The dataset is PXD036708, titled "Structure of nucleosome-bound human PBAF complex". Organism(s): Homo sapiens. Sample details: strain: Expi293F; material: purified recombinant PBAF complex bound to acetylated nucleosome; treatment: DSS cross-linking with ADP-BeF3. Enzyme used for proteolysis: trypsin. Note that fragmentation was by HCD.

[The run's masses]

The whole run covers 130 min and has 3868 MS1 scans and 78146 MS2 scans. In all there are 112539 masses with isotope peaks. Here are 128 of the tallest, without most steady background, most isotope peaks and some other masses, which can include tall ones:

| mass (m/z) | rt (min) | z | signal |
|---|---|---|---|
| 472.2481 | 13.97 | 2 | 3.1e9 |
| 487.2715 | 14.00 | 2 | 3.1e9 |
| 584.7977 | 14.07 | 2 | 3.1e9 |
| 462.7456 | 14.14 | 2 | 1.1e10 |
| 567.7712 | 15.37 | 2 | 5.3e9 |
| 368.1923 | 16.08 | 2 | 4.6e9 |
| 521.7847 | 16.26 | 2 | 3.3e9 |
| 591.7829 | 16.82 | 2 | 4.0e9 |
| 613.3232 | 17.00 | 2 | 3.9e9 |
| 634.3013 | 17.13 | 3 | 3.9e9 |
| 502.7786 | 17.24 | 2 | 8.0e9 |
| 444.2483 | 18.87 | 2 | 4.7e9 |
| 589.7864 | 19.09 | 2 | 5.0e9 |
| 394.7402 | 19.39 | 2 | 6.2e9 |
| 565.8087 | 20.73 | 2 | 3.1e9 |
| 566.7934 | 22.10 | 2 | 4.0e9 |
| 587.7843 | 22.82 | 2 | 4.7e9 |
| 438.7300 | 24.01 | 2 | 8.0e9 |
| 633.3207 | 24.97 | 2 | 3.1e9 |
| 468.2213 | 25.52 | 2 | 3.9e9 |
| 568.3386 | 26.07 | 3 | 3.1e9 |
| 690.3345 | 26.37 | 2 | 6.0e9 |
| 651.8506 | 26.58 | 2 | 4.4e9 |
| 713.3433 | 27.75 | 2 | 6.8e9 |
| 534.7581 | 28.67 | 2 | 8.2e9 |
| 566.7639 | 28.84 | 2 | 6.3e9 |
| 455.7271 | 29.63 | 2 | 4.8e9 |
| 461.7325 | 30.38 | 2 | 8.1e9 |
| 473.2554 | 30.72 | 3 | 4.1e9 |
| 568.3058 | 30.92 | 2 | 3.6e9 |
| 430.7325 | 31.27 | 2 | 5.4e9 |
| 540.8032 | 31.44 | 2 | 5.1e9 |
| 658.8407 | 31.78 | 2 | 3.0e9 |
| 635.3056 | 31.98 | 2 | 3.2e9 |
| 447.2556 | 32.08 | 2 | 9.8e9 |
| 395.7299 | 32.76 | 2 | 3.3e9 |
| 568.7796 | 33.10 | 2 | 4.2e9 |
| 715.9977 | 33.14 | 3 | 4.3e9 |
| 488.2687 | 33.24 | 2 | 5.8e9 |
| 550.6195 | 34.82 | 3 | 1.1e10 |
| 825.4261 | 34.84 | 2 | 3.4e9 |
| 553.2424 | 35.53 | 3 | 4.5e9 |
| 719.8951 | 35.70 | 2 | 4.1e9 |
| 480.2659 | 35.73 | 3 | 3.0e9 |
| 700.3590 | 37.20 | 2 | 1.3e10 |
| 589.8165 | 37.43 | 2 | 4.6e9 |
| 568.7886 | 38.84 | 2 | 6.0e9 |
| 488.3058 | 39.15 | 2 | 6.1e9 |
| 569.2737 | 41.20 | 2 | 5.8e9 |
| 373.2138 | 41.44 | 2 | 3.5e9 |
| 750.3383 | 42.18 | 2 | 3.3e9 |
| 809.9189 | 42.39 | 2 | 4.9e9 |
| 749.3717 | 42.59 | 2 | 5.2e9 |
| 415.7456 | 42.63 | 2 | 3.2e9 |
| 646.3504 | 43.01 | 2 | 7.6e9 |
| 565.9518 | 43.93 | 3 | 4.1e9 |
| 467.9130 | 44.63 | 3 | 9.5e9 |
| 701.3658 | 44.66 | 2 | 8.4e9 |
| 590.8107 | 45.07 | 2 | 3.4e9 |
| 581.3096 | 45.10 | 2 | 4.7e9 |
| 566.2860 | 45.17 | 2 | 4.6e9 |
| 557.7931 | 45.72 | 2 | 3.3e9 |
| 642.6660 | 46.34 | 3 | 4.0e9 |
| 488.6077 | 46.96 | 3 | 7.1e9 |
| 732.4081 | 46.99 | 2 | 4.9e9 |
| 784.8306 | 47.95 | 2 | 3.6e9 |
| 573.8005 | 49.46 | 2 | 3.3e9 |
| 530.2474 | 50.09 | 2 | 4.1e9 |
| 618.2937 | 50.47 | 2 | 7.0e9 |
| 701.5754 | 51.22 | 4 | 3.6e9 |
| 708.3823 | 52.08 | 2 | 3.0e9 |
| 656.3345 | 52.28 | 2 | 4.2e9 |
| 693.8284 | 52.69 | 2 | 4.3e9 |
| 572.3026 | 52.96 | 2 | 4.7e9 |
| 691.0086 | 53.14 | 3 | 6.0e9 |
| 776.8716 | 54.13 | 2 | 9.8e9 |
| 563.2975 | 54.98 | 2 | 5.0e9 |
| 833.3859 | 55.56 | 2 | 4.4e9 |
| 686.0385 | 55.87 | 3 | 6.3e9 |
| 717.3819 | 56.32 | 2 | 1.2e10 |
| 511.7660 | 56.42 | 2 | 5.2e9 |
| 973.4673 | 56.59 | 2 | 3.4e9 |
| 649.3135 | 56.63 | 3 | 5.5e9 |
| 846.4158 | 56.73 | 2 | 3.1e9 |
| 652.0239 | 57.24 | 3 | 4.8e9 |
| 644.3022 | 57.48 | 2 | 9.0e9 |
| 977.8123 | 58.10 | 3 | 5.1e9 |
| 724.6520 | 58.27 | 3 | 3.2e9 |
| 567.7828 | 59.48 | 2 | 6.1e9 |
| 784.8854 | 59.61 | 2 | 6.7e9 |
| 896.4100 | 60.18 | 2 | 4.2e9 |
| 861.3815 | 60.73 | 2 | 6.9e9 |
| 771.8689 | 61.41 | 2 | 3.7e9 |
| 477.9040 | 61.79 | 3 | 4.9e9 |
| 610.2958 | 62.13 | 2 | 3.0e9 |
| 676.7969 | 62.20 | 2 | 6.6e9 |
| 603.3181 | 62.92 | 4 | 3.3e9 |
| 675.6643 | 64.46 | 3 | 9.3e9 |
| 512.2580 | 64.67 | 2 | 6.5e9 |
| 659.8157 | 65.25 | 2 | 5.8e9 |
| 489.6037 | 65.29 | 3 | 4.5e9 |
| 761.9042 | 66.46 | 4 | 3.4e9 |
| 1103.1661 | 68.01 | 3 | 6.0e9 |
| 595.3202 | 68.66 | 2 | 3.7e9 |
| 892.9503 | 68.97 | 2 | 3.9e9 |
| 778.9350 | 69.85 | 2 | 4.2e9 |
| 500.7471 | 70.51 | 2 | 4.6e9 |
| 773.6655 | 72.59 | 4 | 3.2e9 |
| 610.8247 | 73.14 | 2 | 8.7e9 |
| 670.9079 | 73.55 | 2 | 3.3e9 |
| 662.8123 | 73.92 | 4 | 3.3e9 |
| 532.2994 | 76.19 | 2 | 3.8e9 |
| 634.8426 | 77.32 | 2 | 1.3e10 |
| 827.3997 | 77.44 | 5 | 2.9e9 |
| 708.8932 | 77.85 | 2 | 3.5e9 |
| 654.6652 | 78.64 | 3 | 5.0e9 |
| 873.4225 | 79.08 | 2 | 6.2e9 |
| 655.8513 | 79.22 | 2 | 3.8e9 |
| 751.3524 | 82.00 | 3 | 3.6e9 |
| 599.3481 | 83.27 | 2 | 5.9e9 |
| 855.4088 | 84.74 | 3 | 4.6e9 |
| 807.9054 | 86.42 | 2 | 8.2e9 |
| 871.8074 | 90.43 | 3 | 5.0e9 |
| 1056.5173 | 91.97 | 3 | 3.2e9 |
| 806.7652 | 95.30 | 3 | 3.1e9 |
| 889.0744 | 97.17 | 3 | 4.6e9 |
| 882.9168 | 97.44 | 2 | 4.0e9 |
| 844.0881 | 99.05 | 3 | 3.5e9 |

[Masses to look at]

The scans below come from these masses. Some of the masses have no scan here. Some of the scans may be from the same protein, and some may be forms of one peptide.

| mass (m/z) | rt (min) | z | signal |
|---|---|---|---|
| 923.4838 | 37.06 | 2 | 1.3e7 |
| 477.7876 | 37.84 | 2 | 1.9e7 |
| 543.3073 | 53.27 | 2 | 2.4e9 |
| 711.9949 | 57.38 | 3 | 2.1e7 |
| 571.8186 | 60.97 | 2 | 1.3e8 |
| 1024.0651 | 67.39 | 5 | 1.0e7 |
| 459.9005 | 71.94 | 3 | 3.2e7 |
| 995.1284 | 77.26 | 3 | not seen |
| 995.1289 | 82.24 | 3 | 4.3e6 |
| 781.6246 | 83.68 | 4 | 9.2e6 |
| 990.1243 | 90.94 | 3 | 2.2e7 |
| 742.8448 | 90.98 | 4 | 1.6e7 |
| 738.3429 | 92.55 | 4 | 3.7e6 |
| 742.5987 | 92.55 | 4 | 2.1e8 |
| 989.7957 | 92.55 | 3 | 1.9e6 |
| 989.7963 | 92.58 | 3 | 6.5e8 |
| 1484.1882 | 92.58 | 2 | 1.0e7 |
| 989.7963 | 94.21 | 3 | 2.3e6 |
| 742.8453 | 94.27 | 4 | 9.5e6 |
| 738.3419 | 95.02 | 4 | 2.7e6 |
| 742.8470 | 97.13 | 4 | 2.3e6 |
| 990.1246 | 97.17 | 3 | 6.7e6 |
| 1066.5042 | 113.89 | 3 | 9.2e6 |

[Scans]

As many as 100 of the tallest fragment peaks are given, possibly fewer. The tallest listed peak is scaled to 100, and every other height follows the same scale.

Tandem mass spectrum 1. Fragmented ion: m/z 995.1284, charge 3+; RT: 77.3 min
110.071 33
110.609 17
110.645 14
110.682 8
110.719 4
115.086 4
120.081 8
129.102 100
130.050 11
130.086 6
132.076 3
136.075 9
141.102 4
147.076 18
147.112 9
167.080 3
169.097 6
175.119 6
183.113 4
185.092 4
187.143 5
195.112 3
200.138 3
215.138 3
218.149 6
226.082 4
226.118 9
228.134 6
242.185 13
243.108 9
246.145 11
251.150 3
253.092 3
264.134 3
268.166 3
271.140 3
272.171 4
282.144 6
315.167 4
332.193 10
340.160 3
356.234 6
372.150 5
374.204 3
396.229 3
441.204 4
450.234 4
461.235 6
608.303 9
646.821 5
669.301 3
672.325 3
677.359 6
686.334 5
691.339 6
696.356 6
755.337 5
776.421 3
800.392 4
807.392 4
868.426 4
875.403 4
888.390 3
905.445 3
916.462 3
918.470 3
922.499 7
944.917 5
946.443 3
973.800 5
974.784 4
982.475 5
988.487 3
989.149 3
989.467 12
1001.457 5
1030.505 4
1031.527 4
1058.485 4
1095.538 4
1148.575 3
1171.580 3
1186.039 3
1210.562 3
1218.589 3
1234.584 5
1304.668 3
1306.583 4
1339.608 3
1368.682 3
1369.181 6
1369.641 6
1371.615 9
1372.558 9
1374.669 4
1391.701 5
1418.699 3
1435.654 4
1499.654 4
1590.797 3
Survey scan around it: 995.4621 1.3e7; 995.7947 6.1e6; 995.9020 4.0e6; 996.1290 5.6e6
Call: LKNQEYETLDHLEC[+57.0215]DLNLM[+15.9949]FENAK
Reliability: 0.99
Interpreted peaks: 110.07 -> immonium H, 120.08 -> immonium F, 129.10 -> y1-H2O, 130.09 -> y1-NH3, 136.08 -> immonium Y, 147.11 -> y1, 200.14 -> y2-H2O, 218.15 -> y2, 242.19 -> b2, 315.17 -> y3-NH3, 332.19 -> y3, 356.23 -> b3, 372.15 -> int(NQE), 461.24 -> y4, 608.30 -> y5, 686.33 -> b11 2+, 691.34 -> y6-CH4SO, 755.34 -> y6, 807.39 -> b13 2+, 868.43 -> y7, 875.40 -> y14 2+, 905.45 -> b7, 918.47 -> y8-CH4SO, 944.92 -> b15 2+, 973.80 -> parent-CH4SO 3+, 982.48 -> y8, 988.49 -> b8-H2O, 989.47 -> y16 2+, 1001.46 -> b16 2+, 1058.49 -> b17 2+, 1095.54 -> y9, 1186.04 -> y19 2+, 1210.56 -> y10, 1234.58 -> b10, 1339.61 -> y22-CH4SO 2+, 1371.62 -> y22 2+, 1435.65 -> y23 2+, 1499.65 -> y12

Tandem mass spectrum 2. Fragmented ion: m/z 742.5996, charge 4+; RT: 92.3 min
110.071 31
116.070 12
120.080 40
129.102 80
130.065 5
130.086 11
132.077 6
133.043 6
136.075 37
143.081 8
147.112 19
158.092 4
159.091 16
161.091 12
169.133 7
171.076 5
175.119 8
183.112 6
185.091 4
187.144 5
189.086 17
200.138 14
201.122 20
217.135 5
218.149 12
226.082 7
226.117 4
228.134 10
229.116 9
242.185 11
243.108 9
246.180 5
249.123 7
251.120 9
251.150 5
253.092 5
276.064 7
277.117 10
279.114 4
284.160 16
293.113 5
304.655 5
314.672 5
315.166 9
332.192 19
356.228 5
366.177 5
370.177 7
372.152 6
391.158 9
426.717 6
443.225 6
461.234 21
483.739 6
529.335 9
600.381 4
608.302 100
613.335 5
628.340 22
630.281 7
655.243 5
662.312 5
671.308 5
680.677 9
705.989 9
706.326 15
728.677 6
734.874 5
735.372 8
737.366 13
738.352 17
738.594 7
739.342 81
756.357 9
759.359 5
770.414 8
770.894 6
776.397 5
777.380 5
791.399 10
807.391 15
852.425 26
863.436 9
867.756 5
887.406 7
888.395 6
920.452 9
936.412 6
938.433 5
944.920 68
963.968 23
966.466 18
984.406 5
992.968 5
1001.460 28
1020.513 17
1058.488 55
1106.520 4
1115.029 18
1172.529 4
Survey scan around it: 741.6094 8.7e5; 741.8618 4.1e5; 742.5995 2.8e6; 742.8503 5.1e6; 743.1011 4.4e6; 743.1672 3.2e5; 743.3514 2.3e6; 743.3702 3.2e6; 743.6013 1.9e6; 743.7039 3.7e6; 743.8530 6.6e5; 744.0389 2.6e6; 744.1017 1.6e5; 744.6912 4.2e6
Relative to scan 1, the neutral mass is about 15.99 Da lighter. Recurring here: scan 1's b15 2+, b16 2+, b17 2+, y1, y2, y3, y4 and y5. Moved by the same mass: that scan's y6 to 739.34, y7 to 852.43, y8 to 966.47.
Call: LKNQEYETLDHLEC[+57.0215]DLNLMFENAK
Reliability: 0.99
Interpreted peaks: 110.07 -> immonium H, 120.08 -> immonium F, 129.10 -> y1-H2O, 130.09 -> y1-NH3, 133.04 -> immonium C(cam), 136.08 -> immonium Y, 147.11 -> y1, 200.14 -> y2-H2O, 201.12 -> y2-NH3, 218.15 -> y2, 228.13 -> int(LN), 229.12 -> int(LD), 242.19 -> b2, 243.11 -> int(NQ), 249.12 -> int(FE-CO), 251.12 -> int(MF-CO), 251.15 -> int(HL), 253.09 -> int(DH), 276.06 -> int(C[+57.0215]D), 277.12 -> int(FE), 279.11 -> int(MF), 293.11 -> int(EY), 304.66 -> y5 2+, 315.17 -> y3-NH3, 332.19 -> y3, 356.23 -> b3, 366.18 -> int(LDH), 370.18 -> y6 2+, 372.15 -> int(NQE), 391.16 -> int(FEN), 426.72 -> y7 2+, 443.23 -> y4-H2O, 461.23 -> y4, 483.74 -> y8 2+, 608.30 -> y5, 613.34 -> b5, 630.28 -> b15 3+, 705.99 -> b17 3+, 706.33 -> b17 3+ 13C, 739.34 -> y6, 759.36 -> b6-NH3, 776.40 -> b6, 807.39 -> b13 2+, 852.43 -> y7, 887.41 -> b14 2+, 936.41 -> b15-NH3 2+, 944.92 -> b15 2+, 966.47 -> y8, 1001.46 -> b16 2+, 1058.49 -> b17 2+, 1106.52 -> b18-NH3 2+, 1115.03 -> b18 2+

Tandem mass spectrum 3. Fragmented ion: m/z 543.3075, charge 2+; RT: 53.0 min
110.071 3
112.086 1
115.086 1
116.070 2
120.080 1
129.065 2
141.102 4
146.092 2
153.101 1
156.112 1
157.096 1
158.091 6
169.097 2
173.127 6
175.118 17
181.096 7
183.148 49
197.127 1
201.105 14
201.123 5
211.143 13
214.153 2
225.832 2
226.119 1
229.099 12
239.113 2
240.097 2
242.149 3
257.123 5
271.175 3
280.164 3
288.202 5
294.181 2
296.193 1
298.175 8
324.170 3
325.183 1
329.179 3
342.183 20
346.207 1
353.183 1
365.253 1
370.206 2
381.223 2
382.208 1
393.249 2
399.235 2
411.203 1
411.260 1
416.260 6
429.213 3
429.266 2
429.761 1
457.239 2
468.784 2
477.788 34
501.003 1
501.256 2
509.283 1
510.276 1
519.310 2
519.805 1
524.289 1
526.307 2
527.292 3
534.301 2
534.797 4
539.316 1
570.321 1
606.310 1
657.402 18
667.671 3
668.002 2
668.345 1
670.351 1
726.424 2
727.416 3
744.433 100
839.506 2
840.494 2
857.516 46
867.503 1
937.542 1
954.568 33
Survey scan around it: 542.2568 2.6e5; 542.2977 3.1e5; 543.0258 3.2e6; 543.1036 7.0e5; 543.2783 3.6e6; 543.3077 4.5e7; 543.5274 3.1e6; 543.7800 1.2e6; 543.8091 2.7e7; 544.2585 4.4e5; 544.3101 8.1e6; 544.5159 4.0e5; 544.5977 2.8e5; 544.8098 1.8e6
Call: MPISLQQIR
Reliability: 0.99
Interpreted peaks: 112.09 -> immonium R-NH3, 158.09 -> y1-NH3, 173.13 -> int(IS-CO), 175.12 -> y1, 183.15 -> int(PI-CO), 201.11 -> a2, 201.12 -> int(IS), 211.14 -> int(PI), 214.15 -> int(LQ-CO), 229.10 -> b2, 242.15 -> int(LQ), 257.12 -> int(QQ), 271.18 -> y2-NH3, 280.16 -> int(PIS-H2O), 288.20 -> y2, 298.18 -> int(PIS), 324.17 -> b3-H2O, 329.18 -> int(SLQ), 342.18 -> b3, 370.21 -> int(LQQ), 399.24 -> y3-NH3, 411.20 -> b4-H2O, 411.26 -> int(PISL), 416.26 -> y3, 429.21 -> b4, 429.27 -> y7 2+, 457.24 -> int(SLQQ), 468.78 -> y8-H2O 2+, 477.79 -> y8 2+, 524.29 -> b5-H2O, 526.31 -> y4-H2O, 527.29 -> y4-NH3, 534.30 -> parent-H2O 2+, 534.80 -> parent-NH3 2+, 539.32 -> int(PISLQ), 657.40 -> y5, 670.35 -> b6, 726.42 -> y6-H2O, 744.43 -> y6, 839.51 -> y7-H2O, 840.49 -> y7-NH3, 857.52 -> y7, 937.54 -> y8-NH3, 954.57 -> y8

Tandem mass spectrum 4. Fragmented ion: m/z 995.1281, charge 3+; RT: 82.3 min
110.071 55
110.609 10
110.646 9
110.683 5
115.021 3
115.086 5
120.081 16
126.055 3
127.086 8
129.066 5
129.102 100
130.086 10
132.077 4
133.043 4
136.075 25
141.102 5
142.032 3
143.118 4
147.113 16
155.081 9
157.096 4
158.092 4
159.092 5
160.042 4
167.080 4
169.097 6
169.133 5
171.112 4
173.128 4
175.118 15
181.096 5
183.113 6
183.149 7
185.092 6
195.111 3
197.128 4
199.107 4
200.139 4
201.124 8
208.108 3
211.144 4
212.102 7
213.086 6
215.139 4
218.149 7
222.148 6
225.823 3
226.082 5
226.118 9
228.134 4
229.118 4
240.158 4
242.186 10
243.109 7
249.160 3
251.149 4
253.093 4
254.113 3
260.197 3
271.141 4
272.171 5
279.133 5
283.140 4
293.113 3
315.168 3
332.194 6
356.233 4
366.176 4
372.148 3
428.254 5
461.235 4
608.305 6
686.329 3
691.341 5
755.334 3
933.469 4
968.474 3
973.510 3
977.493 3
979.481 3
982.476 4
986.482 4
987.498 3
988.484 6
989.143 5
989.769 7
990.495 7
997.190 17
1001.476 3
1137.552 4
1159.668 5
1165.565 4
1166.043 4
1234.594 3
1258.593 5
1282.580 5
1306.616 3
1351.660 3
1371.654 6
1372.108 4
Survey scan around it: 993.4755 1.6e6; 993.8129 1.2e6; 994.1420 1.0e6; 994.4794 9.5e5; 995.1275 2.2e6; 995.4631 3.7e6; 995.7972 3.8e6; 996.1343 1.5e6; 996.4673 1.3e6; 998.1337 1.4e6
The same precursor as scan 1, but 5 min later. Recurring here: that scan's b16 2+, y1, y2, y3, y4, y5, y6 and y8.
Call: LKNQEYETLDHLEC[+57.0215]DLNLM[+15.9949]FENAK
Reliability: 0.90
Interpreted peaks: 110.07 -> immonium H, 120.08 -> immonium F, 129.10 -> y1-H2O, 130.09 -> y1-NH3, 133.04 -> immonium C(cam), 136.08 -> immonium Y, 147.11 -> y1, 200.14 -> y2-H2O, 201.12 -> y2-NH3, 218.15 -> y2, 242.19 -> b2, 315.17 -> y3-NH3, 332.19 -> y3, 356.23 -> b3, 366.18 -> int(LDH), 372.15 -> int(NQE), 461.24 -> y4, 608.31 -> y5, 686.33 -> b11 2+, 691.34 -> y6-CH4SO, 755.33 -> y6, 982.48 -> y8, 988.48 -> b8-H2O, 1001.48 -> b16 2+, 1234.59 -> b10, 1306.62 -> y11-CH4SO, 1371.65 -> b11

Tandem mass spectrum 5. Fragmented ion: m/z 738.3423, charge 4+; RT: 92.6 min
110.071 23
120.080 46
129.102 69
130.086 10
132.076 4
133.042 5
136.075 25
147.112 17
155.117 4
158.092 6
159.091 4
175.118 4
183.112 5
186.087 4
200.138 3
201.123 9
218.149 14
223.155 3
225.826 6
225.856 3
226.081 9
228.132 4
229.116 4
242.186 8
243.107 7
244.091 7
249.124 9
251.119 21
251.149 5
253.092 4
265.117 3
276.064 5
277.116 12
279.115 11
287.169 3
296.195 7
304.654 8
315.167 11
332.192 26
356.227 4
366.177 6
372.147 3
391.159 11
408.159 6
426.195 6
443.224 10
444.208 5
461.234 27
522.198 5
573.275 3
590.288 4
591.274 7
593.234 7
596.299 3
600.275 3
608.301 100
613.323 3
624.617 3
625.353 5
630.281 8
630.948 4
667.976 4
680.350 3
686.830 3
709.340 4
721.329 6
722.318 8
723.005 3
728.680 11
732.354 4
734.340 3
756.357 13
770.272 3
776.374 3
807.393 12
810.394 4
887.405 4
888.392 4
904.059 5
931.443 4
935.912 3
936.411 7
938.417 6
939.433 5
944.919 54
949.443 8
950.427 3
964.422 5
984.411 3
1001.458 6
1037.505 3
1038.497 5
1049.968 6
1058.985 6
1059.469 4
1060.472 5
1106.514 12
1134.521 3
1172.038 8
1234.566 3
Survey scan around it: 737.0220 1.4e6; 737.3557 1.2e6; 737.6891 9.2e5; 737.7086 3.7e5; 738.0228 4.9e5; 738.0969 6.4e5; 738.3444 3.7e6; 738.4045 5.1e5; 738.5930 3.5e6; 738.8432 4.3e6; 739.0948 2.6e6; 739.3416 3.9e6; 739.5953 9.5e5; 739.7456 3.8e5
Relative to scan 2, the neutral mass is about 17.03 Da lighter. Recurring here: that scan's b15 3+, b16 2+, y1, y2, y3, y4, y5 and y5 2+. Shifted by that mass, divided by the ion's charge: that scan's b17 2+ to 1049.97, b18 2+ to 1106.51, y8 to 949.44.
Call: LKNQEYETLDHLEC[+57.0215]DLN[-17.0265]LMFENAK
Reliability: 0.75
Other possibilities: something else 0.25
Interpreted peaks: 110.07 -> immonium H, 120.08 -> immonium F, 129.10 -> y1-H2O, 130.09 -> y1-NH3, 133.04 -> immonium C(cam), 136.08 -> immonium Y, 147.11 -> y1, 158.09 -> int(NA-CO), 186.09 -> int(NA), 200.14 -> y2-H2O, 201.12 -> y2-NH3, 218.15 -> y2, 223.16 -> int(HL-CO), 226.08 -> int(EN-H2O), 229.12 -> int(LD), 242.19 -> b2, 243.11 -> int(NQ), 244.09 -> int(EN), 249.12 -> int(FE-CO), 251.12 -> int(MF-CO), 251.15 -> int(HL), 253.09 -> int(DH), 276.06 -> int(C[+57.0215]D), 277.12 -> int(FE), 279.12 -> int(MF), 304.65 -> y5 2+, 315.17 -> y3-NH3, 332.19 -> y3, 356.23 -> b3, 366.18 -> int(LDH), 372.15 -> int(NQE), 391.16 -> int(FEN), 408.16 -> int(MFE), 443.22 -> y4-H2O, 444.21 -> y4-NH3, 461.23 -> y4, 522.20 -> int(MFEN), 590.29 -> y5-H2O, 591.27 -> y5-NH3, 596.30 -> b5-NH3, 608.30 -> y5, 613.32 -> b5, 630.28 -> b15 3+, 667.98 -> b16 3+, 721.33 -> y6-H2O, 722.32 -> y6-NH3, 807.39 -> b13 2+, 887.41 -> b14 2+, 935.91 -> b15-H2O 2+, 936.41 -> b15-NH3 2+, 944.92 -> b15 2+, 949.44 -> y8, 964.42 -> y16-NH3 2+, 1001.46 -> b16 2+, 1049.97 -> b17 2+, 1106.51 -> b18 2+, 1172.04 -> b19 2+

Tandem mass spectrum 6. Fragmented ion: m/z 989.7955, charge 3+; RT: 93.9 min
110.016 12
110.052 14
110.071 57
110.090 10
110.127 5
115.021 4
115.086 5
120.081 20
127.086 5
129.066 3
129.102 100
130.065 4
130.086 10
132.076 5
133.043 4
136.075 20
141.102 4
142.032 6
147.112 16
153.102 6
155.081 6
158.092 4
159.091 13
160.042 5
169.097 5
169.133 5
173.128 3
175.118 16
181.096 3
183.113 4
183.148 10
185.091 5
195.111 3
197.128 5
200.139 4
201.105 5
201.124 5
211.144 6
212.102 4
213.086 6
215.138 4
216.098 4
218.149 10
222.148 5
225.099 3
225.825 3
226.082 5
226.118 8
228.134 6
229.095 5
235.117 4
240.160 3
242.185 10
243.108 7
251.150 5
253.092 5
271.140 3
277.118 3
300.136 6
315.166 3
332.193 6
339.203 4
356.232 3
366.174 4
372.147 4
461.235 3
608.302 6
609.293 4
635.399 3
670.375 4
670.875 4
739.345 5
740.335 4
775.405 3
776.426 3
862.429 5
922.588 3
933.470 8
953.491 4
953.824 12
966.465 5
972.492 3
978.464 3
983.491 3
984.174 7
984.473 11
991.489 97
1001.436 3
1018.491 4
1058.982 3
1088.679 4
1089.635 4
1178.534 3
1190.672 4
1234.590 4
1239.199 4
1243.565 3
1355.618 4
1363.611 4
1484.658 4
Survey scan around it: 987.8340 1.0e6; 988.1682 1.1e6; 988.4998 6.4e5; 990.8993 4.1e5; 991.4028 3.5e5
The same neutral mass as scan 2, in a different charge state, but 2 min later. Shared peaks include that scan's b3, y1, y2, y3, y4, y5, y6 and y8.
Call: LKNQEYETLDHLEC[+57.0215]DLNLMFENAK
Reliability: 0.90
Interpreted peaks: 110.07 -> immonium H, 120.08 -> immonium F, 129.10 -> y1-H2O, 130.09 -> y1-NH3, 133.04 -> immonium C(cam), 136.08 -> immonium Y, 147.11 -> y1, 200.14 -> y2-H2O, 201.12 -> y2-NH3, 218.15 -> y2, 242.19 -> b2, 315.17 -> y3-NH3, 332.19 -> y3, 339.20 -> b3-NH3, 356.23 -> b3, 366.17 -> int(LDH), 461.24 -> y4, 608.30 -> y5, 609.29 -> b10-NH3 2+, 739.35 -> y6, 966.47 -> y8, 1234.59 -> b10, 1363.61 -> y22 2+

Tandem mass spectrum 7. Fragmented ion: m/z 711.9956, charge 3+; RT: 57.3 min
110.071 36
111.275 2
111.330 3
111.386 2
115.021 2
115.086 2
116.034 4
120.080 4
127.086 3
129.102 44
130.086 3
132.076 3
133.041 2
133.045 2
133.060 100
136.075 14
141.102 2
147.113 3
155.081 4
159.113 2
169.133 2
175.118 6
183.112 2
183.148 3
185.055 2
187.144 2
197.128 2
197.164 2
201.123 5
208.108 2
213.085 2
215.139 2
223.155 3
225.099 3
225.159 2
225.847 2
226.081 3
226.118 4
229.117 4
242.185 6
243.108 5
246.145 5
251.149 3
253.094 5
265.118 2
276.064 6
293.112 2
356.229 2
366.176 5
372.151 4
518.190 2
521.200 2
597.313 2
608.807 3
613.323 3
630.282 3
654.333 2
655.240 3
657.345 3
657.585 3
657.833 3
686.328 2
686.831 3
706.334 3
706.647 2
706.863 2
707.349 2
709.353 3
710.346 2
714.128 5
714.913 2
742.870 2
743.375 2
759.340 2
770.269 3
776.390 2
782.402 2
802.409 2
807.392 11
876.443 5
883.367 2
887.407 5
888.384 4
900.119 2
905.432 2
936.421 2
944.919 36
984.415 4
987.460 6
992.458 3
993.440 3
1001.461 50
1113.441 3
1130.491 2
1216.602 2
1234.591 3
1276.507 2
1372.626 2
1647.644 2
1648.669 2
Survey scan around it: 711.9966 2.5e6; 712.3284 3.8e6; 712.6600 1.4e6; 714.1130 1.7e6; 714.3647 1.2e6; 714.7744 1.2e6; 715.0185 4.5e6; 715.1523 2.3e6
Compared with scan 6, the neutral mass is about 833.40 Da lighter. The peaks in common include that scan's b2, b3 and b10. Moved by the same mass: that scan's y8 to 133.06 (y1 here).
Call: LKNQEYETLDHLEC[+57.0215]DLN
Reliability: 0.99
Interpreted peaks: 110.07 -> immonium H, 116.03 -> y1-NH3, 133.06 -> y1, 136.08 -> immonium Y, 187.14 -> int(TL-CO), 197.13 -> int(TL-H2O), 215.14 -> int(TL), 223.16 -> int(HL-CO), 225.10 -> int(DH-CO), 225.16 -> b2-NH3, 229.12 -> y2-NH3, 242.19 -> b2, 243.11 -> int(NQ), 246.15 -> y2, 251.15 -> int(HL), 253.09 -> int(DH), 265.12 -> int(EY-CO), 276.06 -> int(C[+57.0215]D), 293.11 -> int(EY), 356.23 -> b3, 366.18 -> int(LDH), 372.15 -> int(NQE), 518.19 -> int(LEC[+57.0215]D), 521.20 -> y4, 613.32 -> b5, 686.33 -> b11 2+, 686.83 -> b11 2+ 13C, 742.87 -> b12 2+, 743.38 -> b12 2+ 13C, 776.39 -> b6, 807.39 -> b13 2+, 883.37 -> y7-NH3, 887.41 -> b14 2+, 905.43 -> b7, 944.92 -> b15 2+, 992.46 -> b16-H2O 2+, 1001.46 -> b16 2+, 1234.59 -> b10

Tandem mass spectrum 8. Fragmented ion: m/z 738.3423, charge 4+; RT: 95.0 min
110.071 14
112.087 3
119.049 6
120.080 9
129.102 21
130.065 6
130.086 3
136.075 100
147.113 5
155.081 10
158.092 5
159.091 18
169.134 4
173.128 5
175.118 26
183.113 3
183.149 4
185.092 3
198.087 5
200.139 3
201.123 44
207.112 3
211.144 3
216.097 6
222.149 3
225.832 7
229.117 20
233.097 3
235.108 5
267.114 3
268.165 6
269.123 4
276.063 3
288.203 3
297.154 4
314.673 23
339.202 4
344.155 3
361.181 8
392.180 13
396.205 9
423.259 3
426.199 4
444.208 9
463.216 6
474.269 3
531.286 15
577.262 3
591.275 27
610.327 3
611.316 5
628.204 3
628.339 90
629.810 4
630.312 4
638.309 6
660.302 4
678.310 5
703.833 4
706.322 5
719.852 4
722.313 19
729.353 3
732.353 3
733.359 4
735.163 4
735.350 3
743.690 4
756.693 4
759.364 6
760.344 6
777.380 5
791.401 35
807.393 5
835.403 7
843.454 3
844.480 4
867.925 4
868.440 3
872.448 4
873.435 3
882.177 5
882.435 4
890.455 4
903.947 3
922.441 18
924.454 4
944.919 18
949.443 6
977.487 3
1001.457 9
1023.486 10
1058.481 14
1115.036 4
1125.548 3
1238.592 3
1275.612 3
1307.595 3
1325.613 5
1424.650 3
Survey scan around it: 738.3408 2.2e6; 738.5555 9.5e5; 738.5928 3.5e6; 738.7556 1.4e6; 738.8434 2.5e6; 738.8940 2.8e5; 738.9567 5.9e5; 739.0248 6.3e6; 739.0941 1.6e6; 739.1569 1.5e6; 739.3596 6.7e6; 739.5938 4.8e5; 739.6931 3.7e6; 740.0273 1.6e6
Call: LKNQEYETLDHLEC[+57.0215]DLNLMFEN[-17.0265]AK
Reliability: 0.35
Other possibilities: something else 0.65
Interpreted peaks: 110.07 -> immonium H, 120.08 -> immonium F, 129.10 -> y1-H2O, 130.09 -> y1-NH3, 136.08 -> immonium Y, 147.11 -> y1, 200.14 -> y2-H2O, 201.12 -> y2-NH3, 297.15 -> y3-H2O, 339.20 -> b3-NH3, 426.20 -> y4-H2O, 444.21 -> y4, 591.28 -> y5, 660.30 -> y11-H2O 2+, 722.31 -> y6, 743.69 -> b18 3+, 759.36 -> b6-NH3, 807.39 -> b13 2+, 835.40 -> y7, 944.92 -> b15 2+, 949.44 -> y8, 1001.46 -> b16 2+, 1058.48 -> b17 2+, 1115.04 -> b18 2+

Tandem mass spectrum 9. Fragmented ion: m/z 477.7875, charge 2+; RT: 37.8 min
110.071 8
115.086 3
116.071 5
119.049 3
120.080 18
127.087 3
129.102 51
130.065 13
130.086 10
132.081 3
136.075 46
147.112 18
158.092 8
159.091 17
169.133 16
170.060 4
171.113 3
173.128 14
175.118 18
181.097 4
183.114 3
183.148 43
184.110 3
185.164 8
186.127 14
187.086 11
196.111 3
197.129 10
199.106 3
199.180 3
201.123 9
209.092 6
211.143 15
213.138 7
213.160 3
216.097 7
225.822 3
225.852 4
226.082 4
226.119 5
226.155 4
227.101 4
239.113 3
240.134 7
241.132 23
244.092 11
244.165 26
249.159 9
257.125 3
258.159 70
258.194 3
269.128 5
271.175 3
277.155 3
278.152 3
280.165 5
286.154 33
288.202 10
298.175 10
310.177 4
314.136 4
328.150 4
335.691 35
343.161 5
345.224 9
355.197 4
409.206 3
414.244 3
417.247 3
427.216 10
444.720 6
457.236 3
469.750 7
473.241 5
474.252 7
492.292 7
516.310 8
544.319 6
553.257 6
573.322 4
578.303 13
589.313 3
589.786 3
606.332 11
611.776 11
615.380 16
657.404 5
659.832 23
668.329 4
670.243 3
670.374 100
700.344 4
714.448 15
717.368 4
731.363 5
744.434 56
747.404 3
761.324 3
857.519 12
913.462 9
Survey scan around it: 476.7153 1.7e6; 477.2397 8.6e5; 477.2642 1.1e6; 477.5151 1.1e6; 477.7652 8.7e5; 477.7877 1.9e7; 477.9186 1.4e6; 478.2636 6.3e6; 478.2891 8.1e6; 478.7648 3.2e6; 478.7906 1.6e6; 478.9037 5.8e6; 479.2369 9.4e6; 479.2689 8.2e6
Compared with scan 3, this peptide measures about 131.04 Da lighter. The peaks in common include scan 3's y1, y2, y5, y6 and y7. Moved by the same mass: scan 3's b3 to 211.14 (b2 here), b4 to 298.18 (b3 here).
Call: PISLQQIR
Reliability: 0.99
Interpreted peaks: 158.09 -> y1-NH3, 175.12 -> y1, 183.15 -> a2, 211.14 -> b2, 271.18 -> y2-NH3, 280.17 -> b3-H2O, 288.20 -> y2, 298.18 -> b3, 544.32 -> y4, 657.40 -> y5, 744.43 -> y6, 857.52 -> y7

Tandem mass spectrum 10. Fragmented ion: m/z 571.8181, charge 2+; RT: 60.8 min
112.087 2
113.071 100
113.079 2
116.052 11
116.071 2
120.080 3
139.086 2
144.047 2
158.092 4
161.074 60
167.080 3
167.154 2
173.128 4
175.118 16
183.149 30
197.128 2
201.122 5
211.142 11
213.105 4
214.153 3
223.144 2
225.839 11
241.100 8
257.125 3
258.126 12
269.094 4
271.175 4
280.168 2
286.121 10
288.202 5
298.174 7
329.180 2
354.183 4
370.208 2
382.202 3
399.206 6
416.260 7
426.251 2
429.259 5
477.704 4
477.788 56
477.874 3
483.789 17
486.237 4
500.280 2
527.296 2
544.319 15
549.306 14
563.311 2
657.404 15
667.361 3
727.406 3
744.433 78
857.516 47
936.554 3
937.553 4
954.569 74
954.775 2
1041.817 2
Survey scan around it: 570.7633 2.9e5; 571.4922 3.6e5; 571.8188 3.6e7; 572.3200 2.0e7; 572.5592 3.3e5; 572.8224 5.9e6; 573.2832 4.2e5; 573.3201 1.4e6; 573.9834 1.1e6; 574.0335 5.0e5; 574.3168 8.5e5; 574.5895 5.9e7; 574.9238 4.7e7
Relative to scan 3, this peptide measures about 57.02 Da heavier. The peaks in common include scan 3's y2, y3, y5, y6, y7, y7 2+, y8 and y8 2+. Shifted by that mass: that scan's b2 to 286.12, b3 to 399.21, b4 to 486.24.
Call: [+57.0215]-MPISLQQIR
Reliability: 0.80
Other possibilities: M[+57.0215]PISLQQIR 0.10
The peaks do not settle the modification site.
Interpreted peaks under the best match: 112.09 -> immonium R-NH3, 158.09 -> y1-NH3, 161.07 -> a1, 173.13 -> int(IS-CO), 175.12 -> y1, 183.15 -> int(PI-CO), 201.12 -> int(IS), 211.14 -> int(PI), 257.13 -> int(QQ), 258.13 -> a2, 271.18 -> y2-NH3, 286.12 -> b2, 288.20 -> y2, 298.17 -> int(PIS), 329.18 -> int(SLQ), 370.21 -> int(LQQ), 399.21 -> b3, 416.26 -> y3, 429.26 -> y7 2+, 477.79 -> y8 2+, 486.24 -> b4, 527.30 -> y4-NH3, 544.32 -> y4, 563.31 -> parent-NH3 2+, 657.40 -> y5, 727.41 -> y6-NH3, 744.43 -> y6, 857.52 -> y7, 936.55 -> y8-H2O, 954.57 -> y8

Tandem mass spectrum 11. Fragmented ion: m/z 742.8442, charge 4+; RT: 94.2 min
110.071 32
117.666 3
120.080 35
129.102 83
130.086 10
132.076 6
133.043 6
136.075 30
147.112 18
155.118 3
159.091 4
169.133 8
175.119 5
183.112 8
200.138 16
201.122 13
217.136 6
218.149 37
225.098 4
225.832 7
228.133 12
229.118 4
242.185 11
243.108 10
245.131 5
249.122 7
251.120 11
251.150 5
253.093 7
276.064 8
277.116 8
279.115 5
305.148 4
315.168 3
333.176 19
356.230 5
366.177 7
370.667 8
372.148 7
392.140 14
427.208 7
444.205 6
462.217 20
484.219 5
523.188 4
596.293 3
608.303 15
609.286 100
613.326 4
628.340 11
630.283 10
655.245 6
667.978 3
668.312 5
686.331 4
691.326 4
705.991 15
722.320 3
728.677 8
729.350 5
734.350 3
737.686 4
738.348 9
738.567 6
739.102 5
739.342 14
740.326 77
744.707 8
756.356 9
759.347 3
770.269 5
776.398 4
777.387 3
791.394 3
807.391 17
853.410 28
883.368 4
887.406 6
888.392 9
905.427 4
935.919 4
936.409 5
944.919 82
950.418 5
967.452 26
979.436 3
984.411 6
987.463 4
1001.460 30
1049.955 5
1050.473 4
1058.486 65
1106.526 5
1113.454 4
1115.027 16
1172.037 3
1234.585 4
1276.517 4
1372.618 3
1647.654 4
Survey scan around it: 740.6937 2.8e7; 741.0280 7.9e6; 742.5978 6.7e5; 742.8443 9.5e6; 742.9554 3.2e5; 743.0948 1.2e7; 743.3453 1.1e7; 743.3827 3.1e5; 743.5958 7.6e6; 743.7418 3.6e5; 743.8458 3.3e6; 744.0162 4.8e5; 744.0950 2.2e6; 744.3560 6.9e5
Compared with scan 2, the neutral mass is about 0.98 Da heavier. The peaks in common include that scan's b15 2+, b15 3+, b16 2+, b17 2+, b17 3+, b18 2+, y1 and y2. Moved by the same mass, divided by the ion's charge: that scan's y3 to 333.18, y4 to 462.22, y5 to 609.29, y5 2+ to 305.15, y6 to 740.33.
Call: LKNQEYETLDHLEC[+57.0215]DLNLMFEN[+0.9840]AK
Reliability: 0.99
Interpreted peaks: 110.07 -> immonium H, 120.08 -> immonium F, 129.10 -> y1-H2O, 130.09 -> y1-NH3, 133.04 -> immonium C(cam), 136.08 -> immonium Y, 147.11 -> y1, 200.14 -> y2-H2O, 201.12 -> y2-NH3, 217.14 -> int(LM-CO), 218.15 -> y2, 225.10 -> int(DH-CO), 228.13 -> int(LN), 229.12 -> int(LD), 242.19 -> b2, 243.11 -> int(NQ), 245.13 -> int(LM), 249.12 -> int(FE-CO), 251.12 -> int(MF-CO), 251.15 -> int(HL), 253.09 -> int(DH), 276.06 -> int(C[+57.0215]D), 277.12 -> int(FE), 279.12 -> int(MF), 305.15 -> y5 2+, 315.17 -> y3-H2O, 333.18 -> y3, 356.23 -> b3, 366.18 -> int(LDH), 370.67 -> y6 2+, 372.15 -> int(NQE), 427.21 -> y7 2+, 444.21 -> y4-H2O, 462.22 -> y4, 609.29 -> y5, 613.33 -> b5, 630.28 -> b15 3+, 667.98 -> b16 3+, 668.31 -> b16 3+ 13C, 686.33 -> b11 2+, 705.99 -> b17 3+, 722.32 -> y6-H2O, 734.35 -> b12-NH3 2+, 738.35 -> parent-H2O 4+, 740.33 -> y6, 776.40 -> b6, 807.39 -> b13 2+, 853.41 -> y7, 887.41 -> b14 2+, 905.43 -> b7, 935.92 -> b15-H2O 2+, 936.41 -> b15-NH3 2+, 944.92 -> b15 2+, 950.42 -> y8-NH3, 967.45 -> y8, 1001.46 -> b16 2+, 1058.49 -> b17 2+, 1115.03 -> b18 2+, 1172.04 -> b19-NH3 2+, 1234.59 -> b10

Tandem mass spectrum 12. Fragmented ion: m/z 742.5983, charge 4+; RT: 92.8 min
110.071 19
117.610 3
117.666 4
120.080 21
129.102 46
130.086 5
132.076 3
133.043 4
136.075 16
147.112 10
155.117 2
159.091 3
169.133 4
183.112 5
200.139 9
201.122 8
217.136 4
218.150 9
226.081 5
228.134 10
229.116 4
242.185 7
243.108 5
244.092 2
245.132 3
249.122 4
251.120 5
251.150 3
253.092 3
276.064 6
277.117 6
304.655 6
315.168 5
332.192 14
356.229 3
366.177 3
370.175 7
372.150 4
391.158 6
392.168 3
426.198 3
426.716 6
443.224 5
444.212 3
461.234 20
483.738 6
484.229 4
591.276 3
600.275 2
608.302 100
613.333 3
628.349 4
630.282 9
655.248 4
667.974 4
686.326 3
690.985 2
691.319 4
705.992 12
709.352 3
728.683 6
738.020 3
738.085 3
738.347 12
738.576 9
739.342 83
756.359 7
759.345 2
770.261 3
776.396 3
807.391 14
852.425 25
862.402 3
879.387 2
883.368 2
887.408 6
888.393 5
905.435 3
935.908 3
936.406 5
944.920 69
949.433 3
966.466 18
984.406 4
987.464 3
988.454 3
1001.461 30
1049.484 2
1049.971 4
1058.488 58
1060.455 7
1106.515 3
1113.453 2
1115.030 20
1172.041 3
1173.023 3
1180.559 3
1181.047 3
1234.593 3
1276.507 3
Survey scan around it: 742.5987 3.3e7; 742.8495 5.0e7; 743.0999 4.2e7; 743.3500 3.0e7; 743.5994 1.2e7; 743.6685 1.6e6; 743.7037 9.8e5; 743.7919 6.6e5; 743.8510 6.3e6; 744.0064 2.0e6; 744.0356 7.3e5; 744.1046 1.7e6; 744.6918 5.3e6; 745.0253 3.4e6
The same neutral mass as scan 6, at another charge. The peaks in common include that scan's b10, y1, y2, y3, y4, y5, y6 and y8.
Call: LKNQEYETLDHLEC[+57.0215]DLNLMFENAK
Reliability: 0.99
Interpreted peaks: 110.07 -> immonium H, 120.08 -> immonium F, 129.10 -> y1-H2O, 130.09 -> y1-NH3, 133.04 -> immonium C(cam), 136.08 -> immonium Y, 147.11 -> y1, 200.14 -> y2-H2O, 201.12 -> y2-NH3, 217.14 -> int(LM-CO), 218.15 -> y2, 226.08 -> int(EN-H2O), 228.13 -> int(LN), 229.12 -> int(LD), 242.19 -> b2, 243.11 -> int(NQ), 244.09 -> int(EN), 245.13 -> int(LM), 249.12 -> int(FE-CO), 251.15 -> int(HL), 253.09 -> int(DH), 276.06 -> int(C[+57.0215]D), 277.12 -> int(FE), 304.66 -> y5 2+, 315.17 -> y3-NH3, 332.19 -> y3, 356.23 -> b3, 366.18 -> int(LDH), 370.18 -> y6 2+, 372.15 -> int(NQE), 391.16 -> int(FEN), 426.72 -> y7 2+, 443.22 -> y4-H2O, 444.21 -> y4-NH3, 461.23 -> y4, 483.74 -> y8 2+, 591.28 -> y5-NH3, 608.30 -> y5, 613.33 -> b5, 630.28 -> b15 3+, 667.97 -> b16 3+, 686.33 -> b11 2+, 705.99 -> b17 3+, 738.35 -> parent-NH3 4+, 739.34 -> y6, 776.40 -> b6, 807.39 -> b13 2+, 852.43 -> y7, 887.41 -> b14 2+, 905.44 -> b7, 935.91 -> b15-H2O 2+, 936.41 -> b15-NH3 2+, 944.92 -> b15 2+, 949.43 -> y8-NH3, 966.47 -> y8, 1001.46 -> b16 2+, 1049.48 -> b17-H2O 2+, 1049.97 -> b17-NH3 2+, 1058.49 -> b17 2+, 1106.52 -> b18-NH3 2+, 1115.03 -> b18 2+, 1172.04 -> b19-NH3 2+, 1234.59 -> b10

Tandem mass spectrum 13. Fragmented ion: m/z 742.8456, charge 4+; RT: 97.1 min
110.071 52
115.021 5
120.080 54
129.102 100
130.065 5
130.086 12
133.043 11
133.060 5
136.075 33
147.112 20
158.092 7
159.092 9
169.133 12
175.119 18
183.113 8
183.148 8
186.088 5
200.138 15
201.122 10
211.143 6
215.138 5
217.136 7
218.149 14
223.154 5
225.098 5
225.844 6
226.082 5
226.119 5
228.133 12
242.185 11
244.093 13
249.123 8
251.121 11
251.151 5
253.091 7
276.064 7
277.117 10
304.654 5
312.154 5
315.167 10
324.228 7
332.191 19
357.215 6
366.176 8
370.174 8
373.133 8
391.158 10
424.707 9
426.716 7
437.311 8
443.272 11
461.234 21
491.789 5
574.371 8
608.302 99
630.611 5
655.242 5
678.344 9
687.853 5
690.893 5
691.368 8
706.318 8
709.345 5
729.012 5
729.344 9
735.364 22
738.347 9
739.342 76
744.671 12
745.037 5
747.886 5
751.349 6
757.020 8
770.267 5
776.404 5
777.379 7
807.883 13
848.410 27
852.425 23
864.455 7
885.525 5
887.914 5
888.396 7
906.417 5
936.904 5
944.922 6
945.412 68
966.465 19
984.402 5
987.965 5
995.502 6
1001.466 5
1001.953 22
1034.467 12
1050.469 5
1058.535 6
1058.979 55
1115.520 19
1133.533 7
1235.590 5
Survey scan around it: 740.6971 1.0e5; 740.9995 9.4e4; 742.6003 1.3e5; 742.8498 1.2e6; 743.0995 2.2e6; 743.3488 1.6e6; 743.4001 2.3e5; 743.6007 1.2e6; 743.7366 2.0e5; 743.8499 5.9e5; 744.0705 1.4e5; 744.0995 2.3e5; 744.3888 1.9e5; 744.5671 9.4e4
The same precursor as scan 11, but 3 min later. A modification may sit on another residue here, which would move the fragments between the two sites. Shared peaks include that scan's b2, y1 and y2.
Call: LKN[+0.9840]QEYETLDHLEC[+57.0215]DLNLMFENAK
Reliability: 0.90
Interpreted peaks: 110.07 -> immonium H, 120.08 -> immonium F, 129.10 -> y1-H2O, 130.09 -> y1-NH3, 133.04 -> immonium C(cam), 136.08 -> immonium Y, 147.11 -> y1, 158.09 -> int(NA-CO), 186.09 -> int(NA), 200.14 -> y2-H2O, 201.12 -> y2-NH3, 215.14 -> int(TL), 218.15 -> y2, 223.15 -> int(HL-CO), 225.10 -> int(DH-CO), 228.13 -> int(LN), 242.19 -> b2, 244.09 -> int(N[+0.9840]Q), 249.12 -> int(FE-CO), 251.15 -> int(HL), 253.09 -> int(DH), 276.06 -> int(C[+57.0215]D), 277.12 -> int(FE), 304.65 -> y5 2+, 315.17 -> y3-NH3, 332.19 -> y3, 357.22 -> b3, 366.18 -> int(LDH), 370.17 -> y6 2+, 373.13 -> int(N[+0.9840]QE), 391.16 -> int(FEN), 426.72 -> y7 2+, 461.23 -> y4, 608.30 -> y5, 630.61 -> b15 3+, 706.32 -> b17 3+, 738.35 -> parent-H2O 4+, 739.34 -> y6, 777.38 -> b6, 807.88 -> b13 2+, 852.43 -> y7, 906.42 -> b7, 936.90 -> b15-NH3 2+, 945.41 -> b15 2+, 966.47 -> y8, 1001.95 -> b16 2+, 1050.47 -> b17-NH3 2+, 1058.98 -> b17 2+, 1115.52 -> b18 2+

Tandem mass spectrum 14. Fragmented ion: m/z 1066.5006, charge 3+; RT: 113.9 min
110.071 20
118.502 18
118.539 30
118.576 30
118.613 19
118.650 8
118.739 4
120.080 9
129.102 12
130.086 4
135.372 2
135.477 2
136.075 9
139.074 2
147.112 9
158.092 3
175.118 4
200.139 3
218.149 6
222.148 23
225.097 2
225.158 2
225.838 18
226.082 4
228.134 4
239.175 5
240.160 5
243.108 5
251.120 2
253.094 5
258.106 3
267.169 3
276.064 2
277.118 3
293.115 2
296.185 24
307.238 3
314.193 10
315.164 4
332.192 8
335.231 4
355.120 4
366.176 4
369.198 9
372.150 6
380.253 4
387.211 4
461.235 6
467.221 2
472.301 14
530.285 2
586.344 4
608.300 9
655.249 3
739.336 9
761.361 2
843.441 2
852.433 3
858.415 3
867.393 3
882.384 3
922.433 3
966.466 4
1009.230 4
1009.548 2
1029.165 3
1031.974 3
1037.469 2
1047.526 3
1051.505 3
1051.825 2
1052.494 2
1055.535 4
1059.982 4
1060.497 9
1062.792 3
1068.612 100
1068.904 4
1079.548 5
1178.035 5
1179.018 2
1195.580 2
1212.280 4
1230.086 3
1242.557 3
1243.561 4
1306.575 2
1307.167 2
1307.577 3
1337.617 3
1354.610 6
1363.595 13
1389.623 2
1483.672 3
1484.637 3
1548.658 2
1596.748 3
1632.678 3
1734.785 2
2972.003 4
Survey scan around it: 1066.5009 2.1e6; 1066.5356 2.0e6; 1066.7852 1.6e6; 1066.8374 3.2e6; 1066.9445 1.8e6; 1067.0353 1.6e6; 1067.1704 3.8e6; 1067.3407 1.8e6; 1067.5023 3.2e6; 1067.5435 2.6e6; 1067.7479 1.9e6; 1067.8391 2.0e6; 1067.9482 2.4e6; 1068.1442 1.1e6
Against scan 13, this peptide measures about 229.13 Da heavier. The peaks in common include scan 13's y1, y2, y3, y4, y5, y6, y7 and y8. Shifted by that mass, divided by the ion's charge: that scan's b15 2+ to 1059.98 (b17 2+ here), b18 2+ to 1230.09 (b20 2+ here).
Call: TKLKN[+0.9840]QEYETLDHLEC[+57.0215]DLNLMFENAK
Reliability: 0.60
Other possibilities: something else 0.40
Interpreted peaks: 110.07 -> immonium H, 120.08 -> immonium F, 129.10 -> y1-H2O, 130.09 -> y1-NH3, 136.08 -> immonium Y, 147.11 -> y1, 200.14 -> y2-H2O, 218.15 -> y2, 315.16 -> y3-NH3, 332.19 -> y3, 366.18 -> int(LDH), 461.24 -> y4, 467.22 -> int(TLDH), 608.30 -> y5, 739.34 -> y6, 843.44 -> b7, 852.43 -> y7, 867.39 -> y14 2+, 966.47 -> y8, 1031.97 -> y17 2+, 1059.98 -> b17 2+, 1060.50 -> parent-H2O 3+, 1079.55 -> y9, 1178.04 -> y19 2+, 1230.09 -> b20 2+, 1242.56 -> y20 2+, 1306.58 -> y21 2+, 1354.61 -> y11, 1483.67 -> y12, 1596.75 -> y13

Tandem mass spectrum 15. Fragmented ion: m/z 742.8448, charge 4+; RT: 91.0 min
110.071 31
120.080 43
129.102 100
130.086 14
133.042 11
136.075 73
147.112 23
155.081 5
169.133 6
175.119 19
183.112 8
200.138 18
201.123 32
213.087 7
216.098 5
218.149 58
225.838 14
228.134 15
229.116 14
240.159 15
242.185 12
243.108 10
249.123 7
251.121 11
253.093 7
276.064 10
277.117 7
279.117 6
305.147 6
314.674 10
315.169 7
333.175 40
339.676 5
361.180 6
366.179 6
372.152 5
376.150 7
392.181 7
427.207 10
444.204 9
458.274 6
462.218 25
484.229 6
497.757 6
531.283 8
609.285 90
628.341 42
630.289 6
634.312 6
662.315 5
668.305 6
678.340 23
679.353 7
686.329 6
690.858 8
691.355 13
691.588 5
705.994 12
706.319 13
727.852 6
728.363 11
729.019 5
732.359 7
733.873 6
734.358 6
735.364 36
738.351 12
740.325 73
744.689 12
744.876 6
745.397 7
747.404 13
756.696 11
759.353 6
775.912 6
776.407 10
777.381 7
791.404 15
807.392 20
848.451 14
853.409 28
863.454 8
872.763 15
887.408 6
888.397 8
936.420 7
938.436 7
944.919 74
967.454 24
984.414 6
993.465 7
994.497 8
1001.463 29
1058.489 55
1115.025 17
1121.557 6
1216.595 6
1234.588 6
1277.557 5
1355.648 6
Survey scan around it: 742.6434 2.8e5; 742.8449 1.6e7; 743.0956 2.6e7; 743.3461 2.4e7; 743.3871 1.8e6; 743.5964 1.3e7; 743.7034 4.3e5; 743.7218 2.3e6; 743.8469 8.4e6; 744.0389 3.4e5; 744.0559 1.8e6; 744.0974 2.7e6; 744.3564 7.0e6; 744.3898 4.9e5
Same precursor as scan 11, but 3 min earlier. Recurring here: scan 11's y3, y4, y5, y5 2+, y6, y7, y7 2+ and y8.
Call: LKNQEYETLDHLEC[+57.0215]DLNLMFEN[+0.9840]AK
Reliability: 0.99
Interpreted peaks: 110.07 -> immonium H, 120.08 -> immonium F, 129.10 -> y1-H2O, 130.09 -> y1-NH3, 133.04 -> immonium C(cam), 136.08 -> immonium Y, 147.11 -> y1, 200.14 -> y2-H2O, 201.12 -> y2-NH3, 218.15 -> y2, 228.13 -> int(LN), 229.12 -> int(LD), 242.19 -> b2, 243.11 -> int(NQ), 249.12 -> int(FE-CO), 251.12 -> int(MF-CO), 253.09 -> int(DH), 276.06 -> int(C[+57.0215]D), 277.12 -> int(FE), 279.12 -> int(MF), 305.15 -> y5 2+, 333.18 -> y3, 366.18 -> int(LDH), 372.15 -> int(NQE), 427.21 -> y7 2+, 444.20 -> y4-H2O, 462.22 -> y4, 484.23 -> y8 2+, 609.29 -> y5, 630.29 -> b15 3+, 686.33 -> b11 2+, 705.99 -> b17 3+, 733.87 -> b12-H2O 2+, 734.36 -> b12-NH3 2+, 738.35 -> parent-H2O 4+, 740.33 -> y6, 807.39 -> b13 2+, 853.41 -> y7, 887.41 -> b14 2+, 944.92 -> b15 2+, 967.45 -> y8, 1001.46 -> b16 2+, 1058.49 -> b17 2+, 1115.03 -> b18 2+, 1234.59 -> b10

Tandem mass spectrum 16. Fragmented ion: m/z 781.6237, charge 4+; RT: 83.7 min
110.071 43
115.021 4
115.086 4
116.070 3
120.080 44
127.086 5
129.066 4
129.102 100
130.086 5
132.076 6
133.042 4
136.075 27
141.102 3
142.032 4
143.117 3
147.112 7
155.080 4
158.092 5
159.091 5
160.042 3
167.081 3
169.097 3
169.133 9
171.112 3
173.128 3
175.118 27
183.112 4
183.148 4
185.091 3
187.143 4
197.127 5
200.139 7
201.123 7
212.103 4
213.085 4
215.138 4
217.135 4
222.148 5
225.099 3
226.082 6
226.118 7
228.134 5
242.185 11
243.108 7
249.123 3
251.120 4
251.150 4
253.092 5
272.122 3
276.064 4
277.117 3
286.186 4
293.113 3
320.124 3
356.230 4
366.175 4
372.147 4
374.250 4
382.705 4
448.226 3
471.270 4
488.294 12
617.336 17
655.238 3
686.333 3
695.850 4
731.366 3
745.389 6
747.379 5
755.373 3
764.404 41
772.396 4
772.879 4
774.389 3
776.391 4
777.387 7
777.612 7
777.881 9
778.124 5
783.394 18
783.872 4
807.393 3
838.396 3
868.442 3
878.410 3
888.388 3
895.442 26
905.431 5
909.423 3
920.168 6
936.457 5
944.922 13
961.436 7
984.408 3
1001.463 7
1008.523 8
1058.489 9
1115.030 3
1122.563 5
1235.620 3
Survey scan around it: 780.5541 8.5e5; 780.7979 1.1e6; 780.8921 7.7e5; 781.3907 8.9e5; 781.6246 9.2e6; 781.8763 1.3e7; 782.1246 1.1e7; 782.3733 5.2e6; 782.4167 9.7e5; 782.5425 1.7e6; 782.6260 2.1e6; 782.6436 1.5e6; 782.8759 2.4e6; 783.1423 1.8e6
Relative to scan 2, the neutral mass is about 156.10 Da heavier. Shared peaks include that scan's b2, b3, b6, b13 2+, b15 2+, b16 2+, b17 2+ and b18 2+. Shifted by that mass, divided by the ion's charge: that scan's y2 to 374.25 (y3 here), y3 to 488.29 (y4 here), y4 to 617.34 (y5 here), y5 to 764.40 (y6 here), y5 2+ to 382.71 (y6 2+ here).
Call: LKNQEYETLDHLEC[+57.0215]DLNLMFENAKR
Reliability: 0.98
Interpreted peaks: 110.07 -> immonium H, 120.08 -> immonium F, 133.04 -> immonium C(cam), 136.08 -> immonium Y, 158.09 -> y1-NH3, 175.12 -> y1, 187.14 -> int(TL-CO), 197.13 -> int(TL-H2O), 200.14 -> int(AK), 215.14 -> int(TL), 225.10 -> int(DH-CO), 228.13 -> int(LN), 242.19 -> b2, 243.11 -> int(NQ), 249.12 -> int(FE-CO), 251.15 -> int(HL), 253.09 -> int(DH), 276.06 -> int(C[+57.0215]D), 277.12 -> int(FE), 286.19 -> y2-NH3, 293.11 -> int(EY), 356.23 -> b3, 366.18 -> int(LDH), 374.25 -> y3, 382.71 -> y6 2+, 448.23 -> y7 2+, 471.27 -> y4-NH3, 488.29 -> y4, 617.34 -> y5, 686.33 -> b11 2+, 747.38 -> y6-NH3, 764.40 -> y6, 776.39 -> b6, 807.39 -> b13 2+, 878.41 -> y7-NH3, 895.44 -> y7, 905.43 -> b7, 936.46 -> y15-H2O 2+, 944.92 -> b15 2+, 961.44 -> y23 3+, 1001.46 -> b16 2+, 1008.52 -> y8, 1058.49 -> b17 2+, 1115.03 -> b18 2+, 1122.56 -> y9

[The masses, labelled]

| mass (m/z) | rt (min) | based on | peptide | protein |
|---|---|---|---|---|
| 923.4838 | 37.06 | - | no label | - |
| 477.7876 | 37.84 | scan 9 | PISLQQIR | PBRM1 |
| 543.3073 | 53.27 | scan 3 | MPISLQQIR | PBRM1 |
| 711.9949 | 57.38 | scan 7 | LKNQEYETLDHLEC[+57.0215]DLN | PBRM1 |
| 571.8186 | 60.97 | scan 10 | [+57.0215]-MPISLQQIR (site uncertain) | PBRM1 |
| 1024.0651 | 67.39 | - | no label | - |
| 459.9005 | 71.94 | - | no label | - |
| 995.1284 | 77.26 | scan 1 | LKNQEYETLDHLEC[+57.0215]DLNLM[+15.9949]FENAK | PBRM1 |
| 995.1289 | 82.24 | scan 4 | LKNQEYETLDHLEC[+57.0215]DLNLM[+15.9949]FENAK | PBRM1 |
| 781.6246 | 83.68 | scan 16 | LKNQEYETLDHLEC[+57.0215]DLNLMFENAKR | PBRM1 |
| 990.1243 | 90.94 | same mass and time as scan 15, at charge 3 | LKNQEYETLDHLEC[+57.0215]DLNLMFEN[+0.9840]AK | PBRM1 |
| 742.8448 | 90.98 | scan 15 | LKNQEYETLDHLEC[+57.0215]DLNLMFEN[+0.9840]AK | PBRM1 |
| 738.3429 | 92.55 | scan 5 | LKNQEYETLDHLEC[+57.0215]DLN[-17.0265]LMFENAK (uncertain) | PBRM1, if the peptide is right |
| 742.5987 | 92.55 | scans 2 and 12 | LKNQEYETLDHLEC[+57.0215]DLNLMFENAK | PBRM1 |
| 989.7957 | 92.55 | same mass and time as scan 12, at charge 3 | LKNQEYETLDHLEC[+57.0215]DLNLMFENAK | PBRM1 |
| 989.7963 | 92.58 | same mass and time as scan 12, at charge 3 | LKNQEYETLDHLEC[+57.0215]DLNLMFENAK | PBRM1 |
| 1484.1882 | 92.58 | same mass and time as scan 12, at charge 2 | LKNQEYETLDHLEC[+57.0215]DLNLMFENAK | PBRM1 |
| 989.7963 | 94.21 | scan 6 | LKNQEYETLDHLEC[+57.0215]DLNLMFENAK | PBRM1 |
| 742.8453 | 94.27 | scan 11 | LKNQEYETLDHLEC[+57.0215]DLNLMFEN[+0.9840]AK | PBRM1 |
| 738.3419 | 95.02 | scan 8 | LKNQEYETLDHLEC[+57.0215]DLNLMFEN[-17.0265]AK (only a guess) | PBRM1, if the peptide is right |
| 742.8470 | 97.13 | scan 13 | LKN[+0.9840]QEYETLDHLEC[+57.0215]DLNLMFENAK | PBRM1 |
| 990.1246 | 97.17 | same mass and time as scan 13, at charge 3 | LKN[+0.9840]QEYETLDHLEC[+57.0215]DLNLMFENAK | PBRM1 |
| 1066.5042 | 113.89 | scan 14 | TKLKN[+0.9840]QEYETLDHLEC[+57.0215]DLNLMFENAK (uncertain) | PBRM1, if the peptide is right |

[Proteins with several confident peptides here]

- Scans 1, 2, 3, 4, 6, 7, 9, 10, 11, 12, 13, 15 and 16: 5 peptides of Protein polybromo-1 (PBRM1, Q86U86). These scans cover residues 426-434 and 437-461 of its 1689 residues. Scans 5, 8 and 14 may belong here too.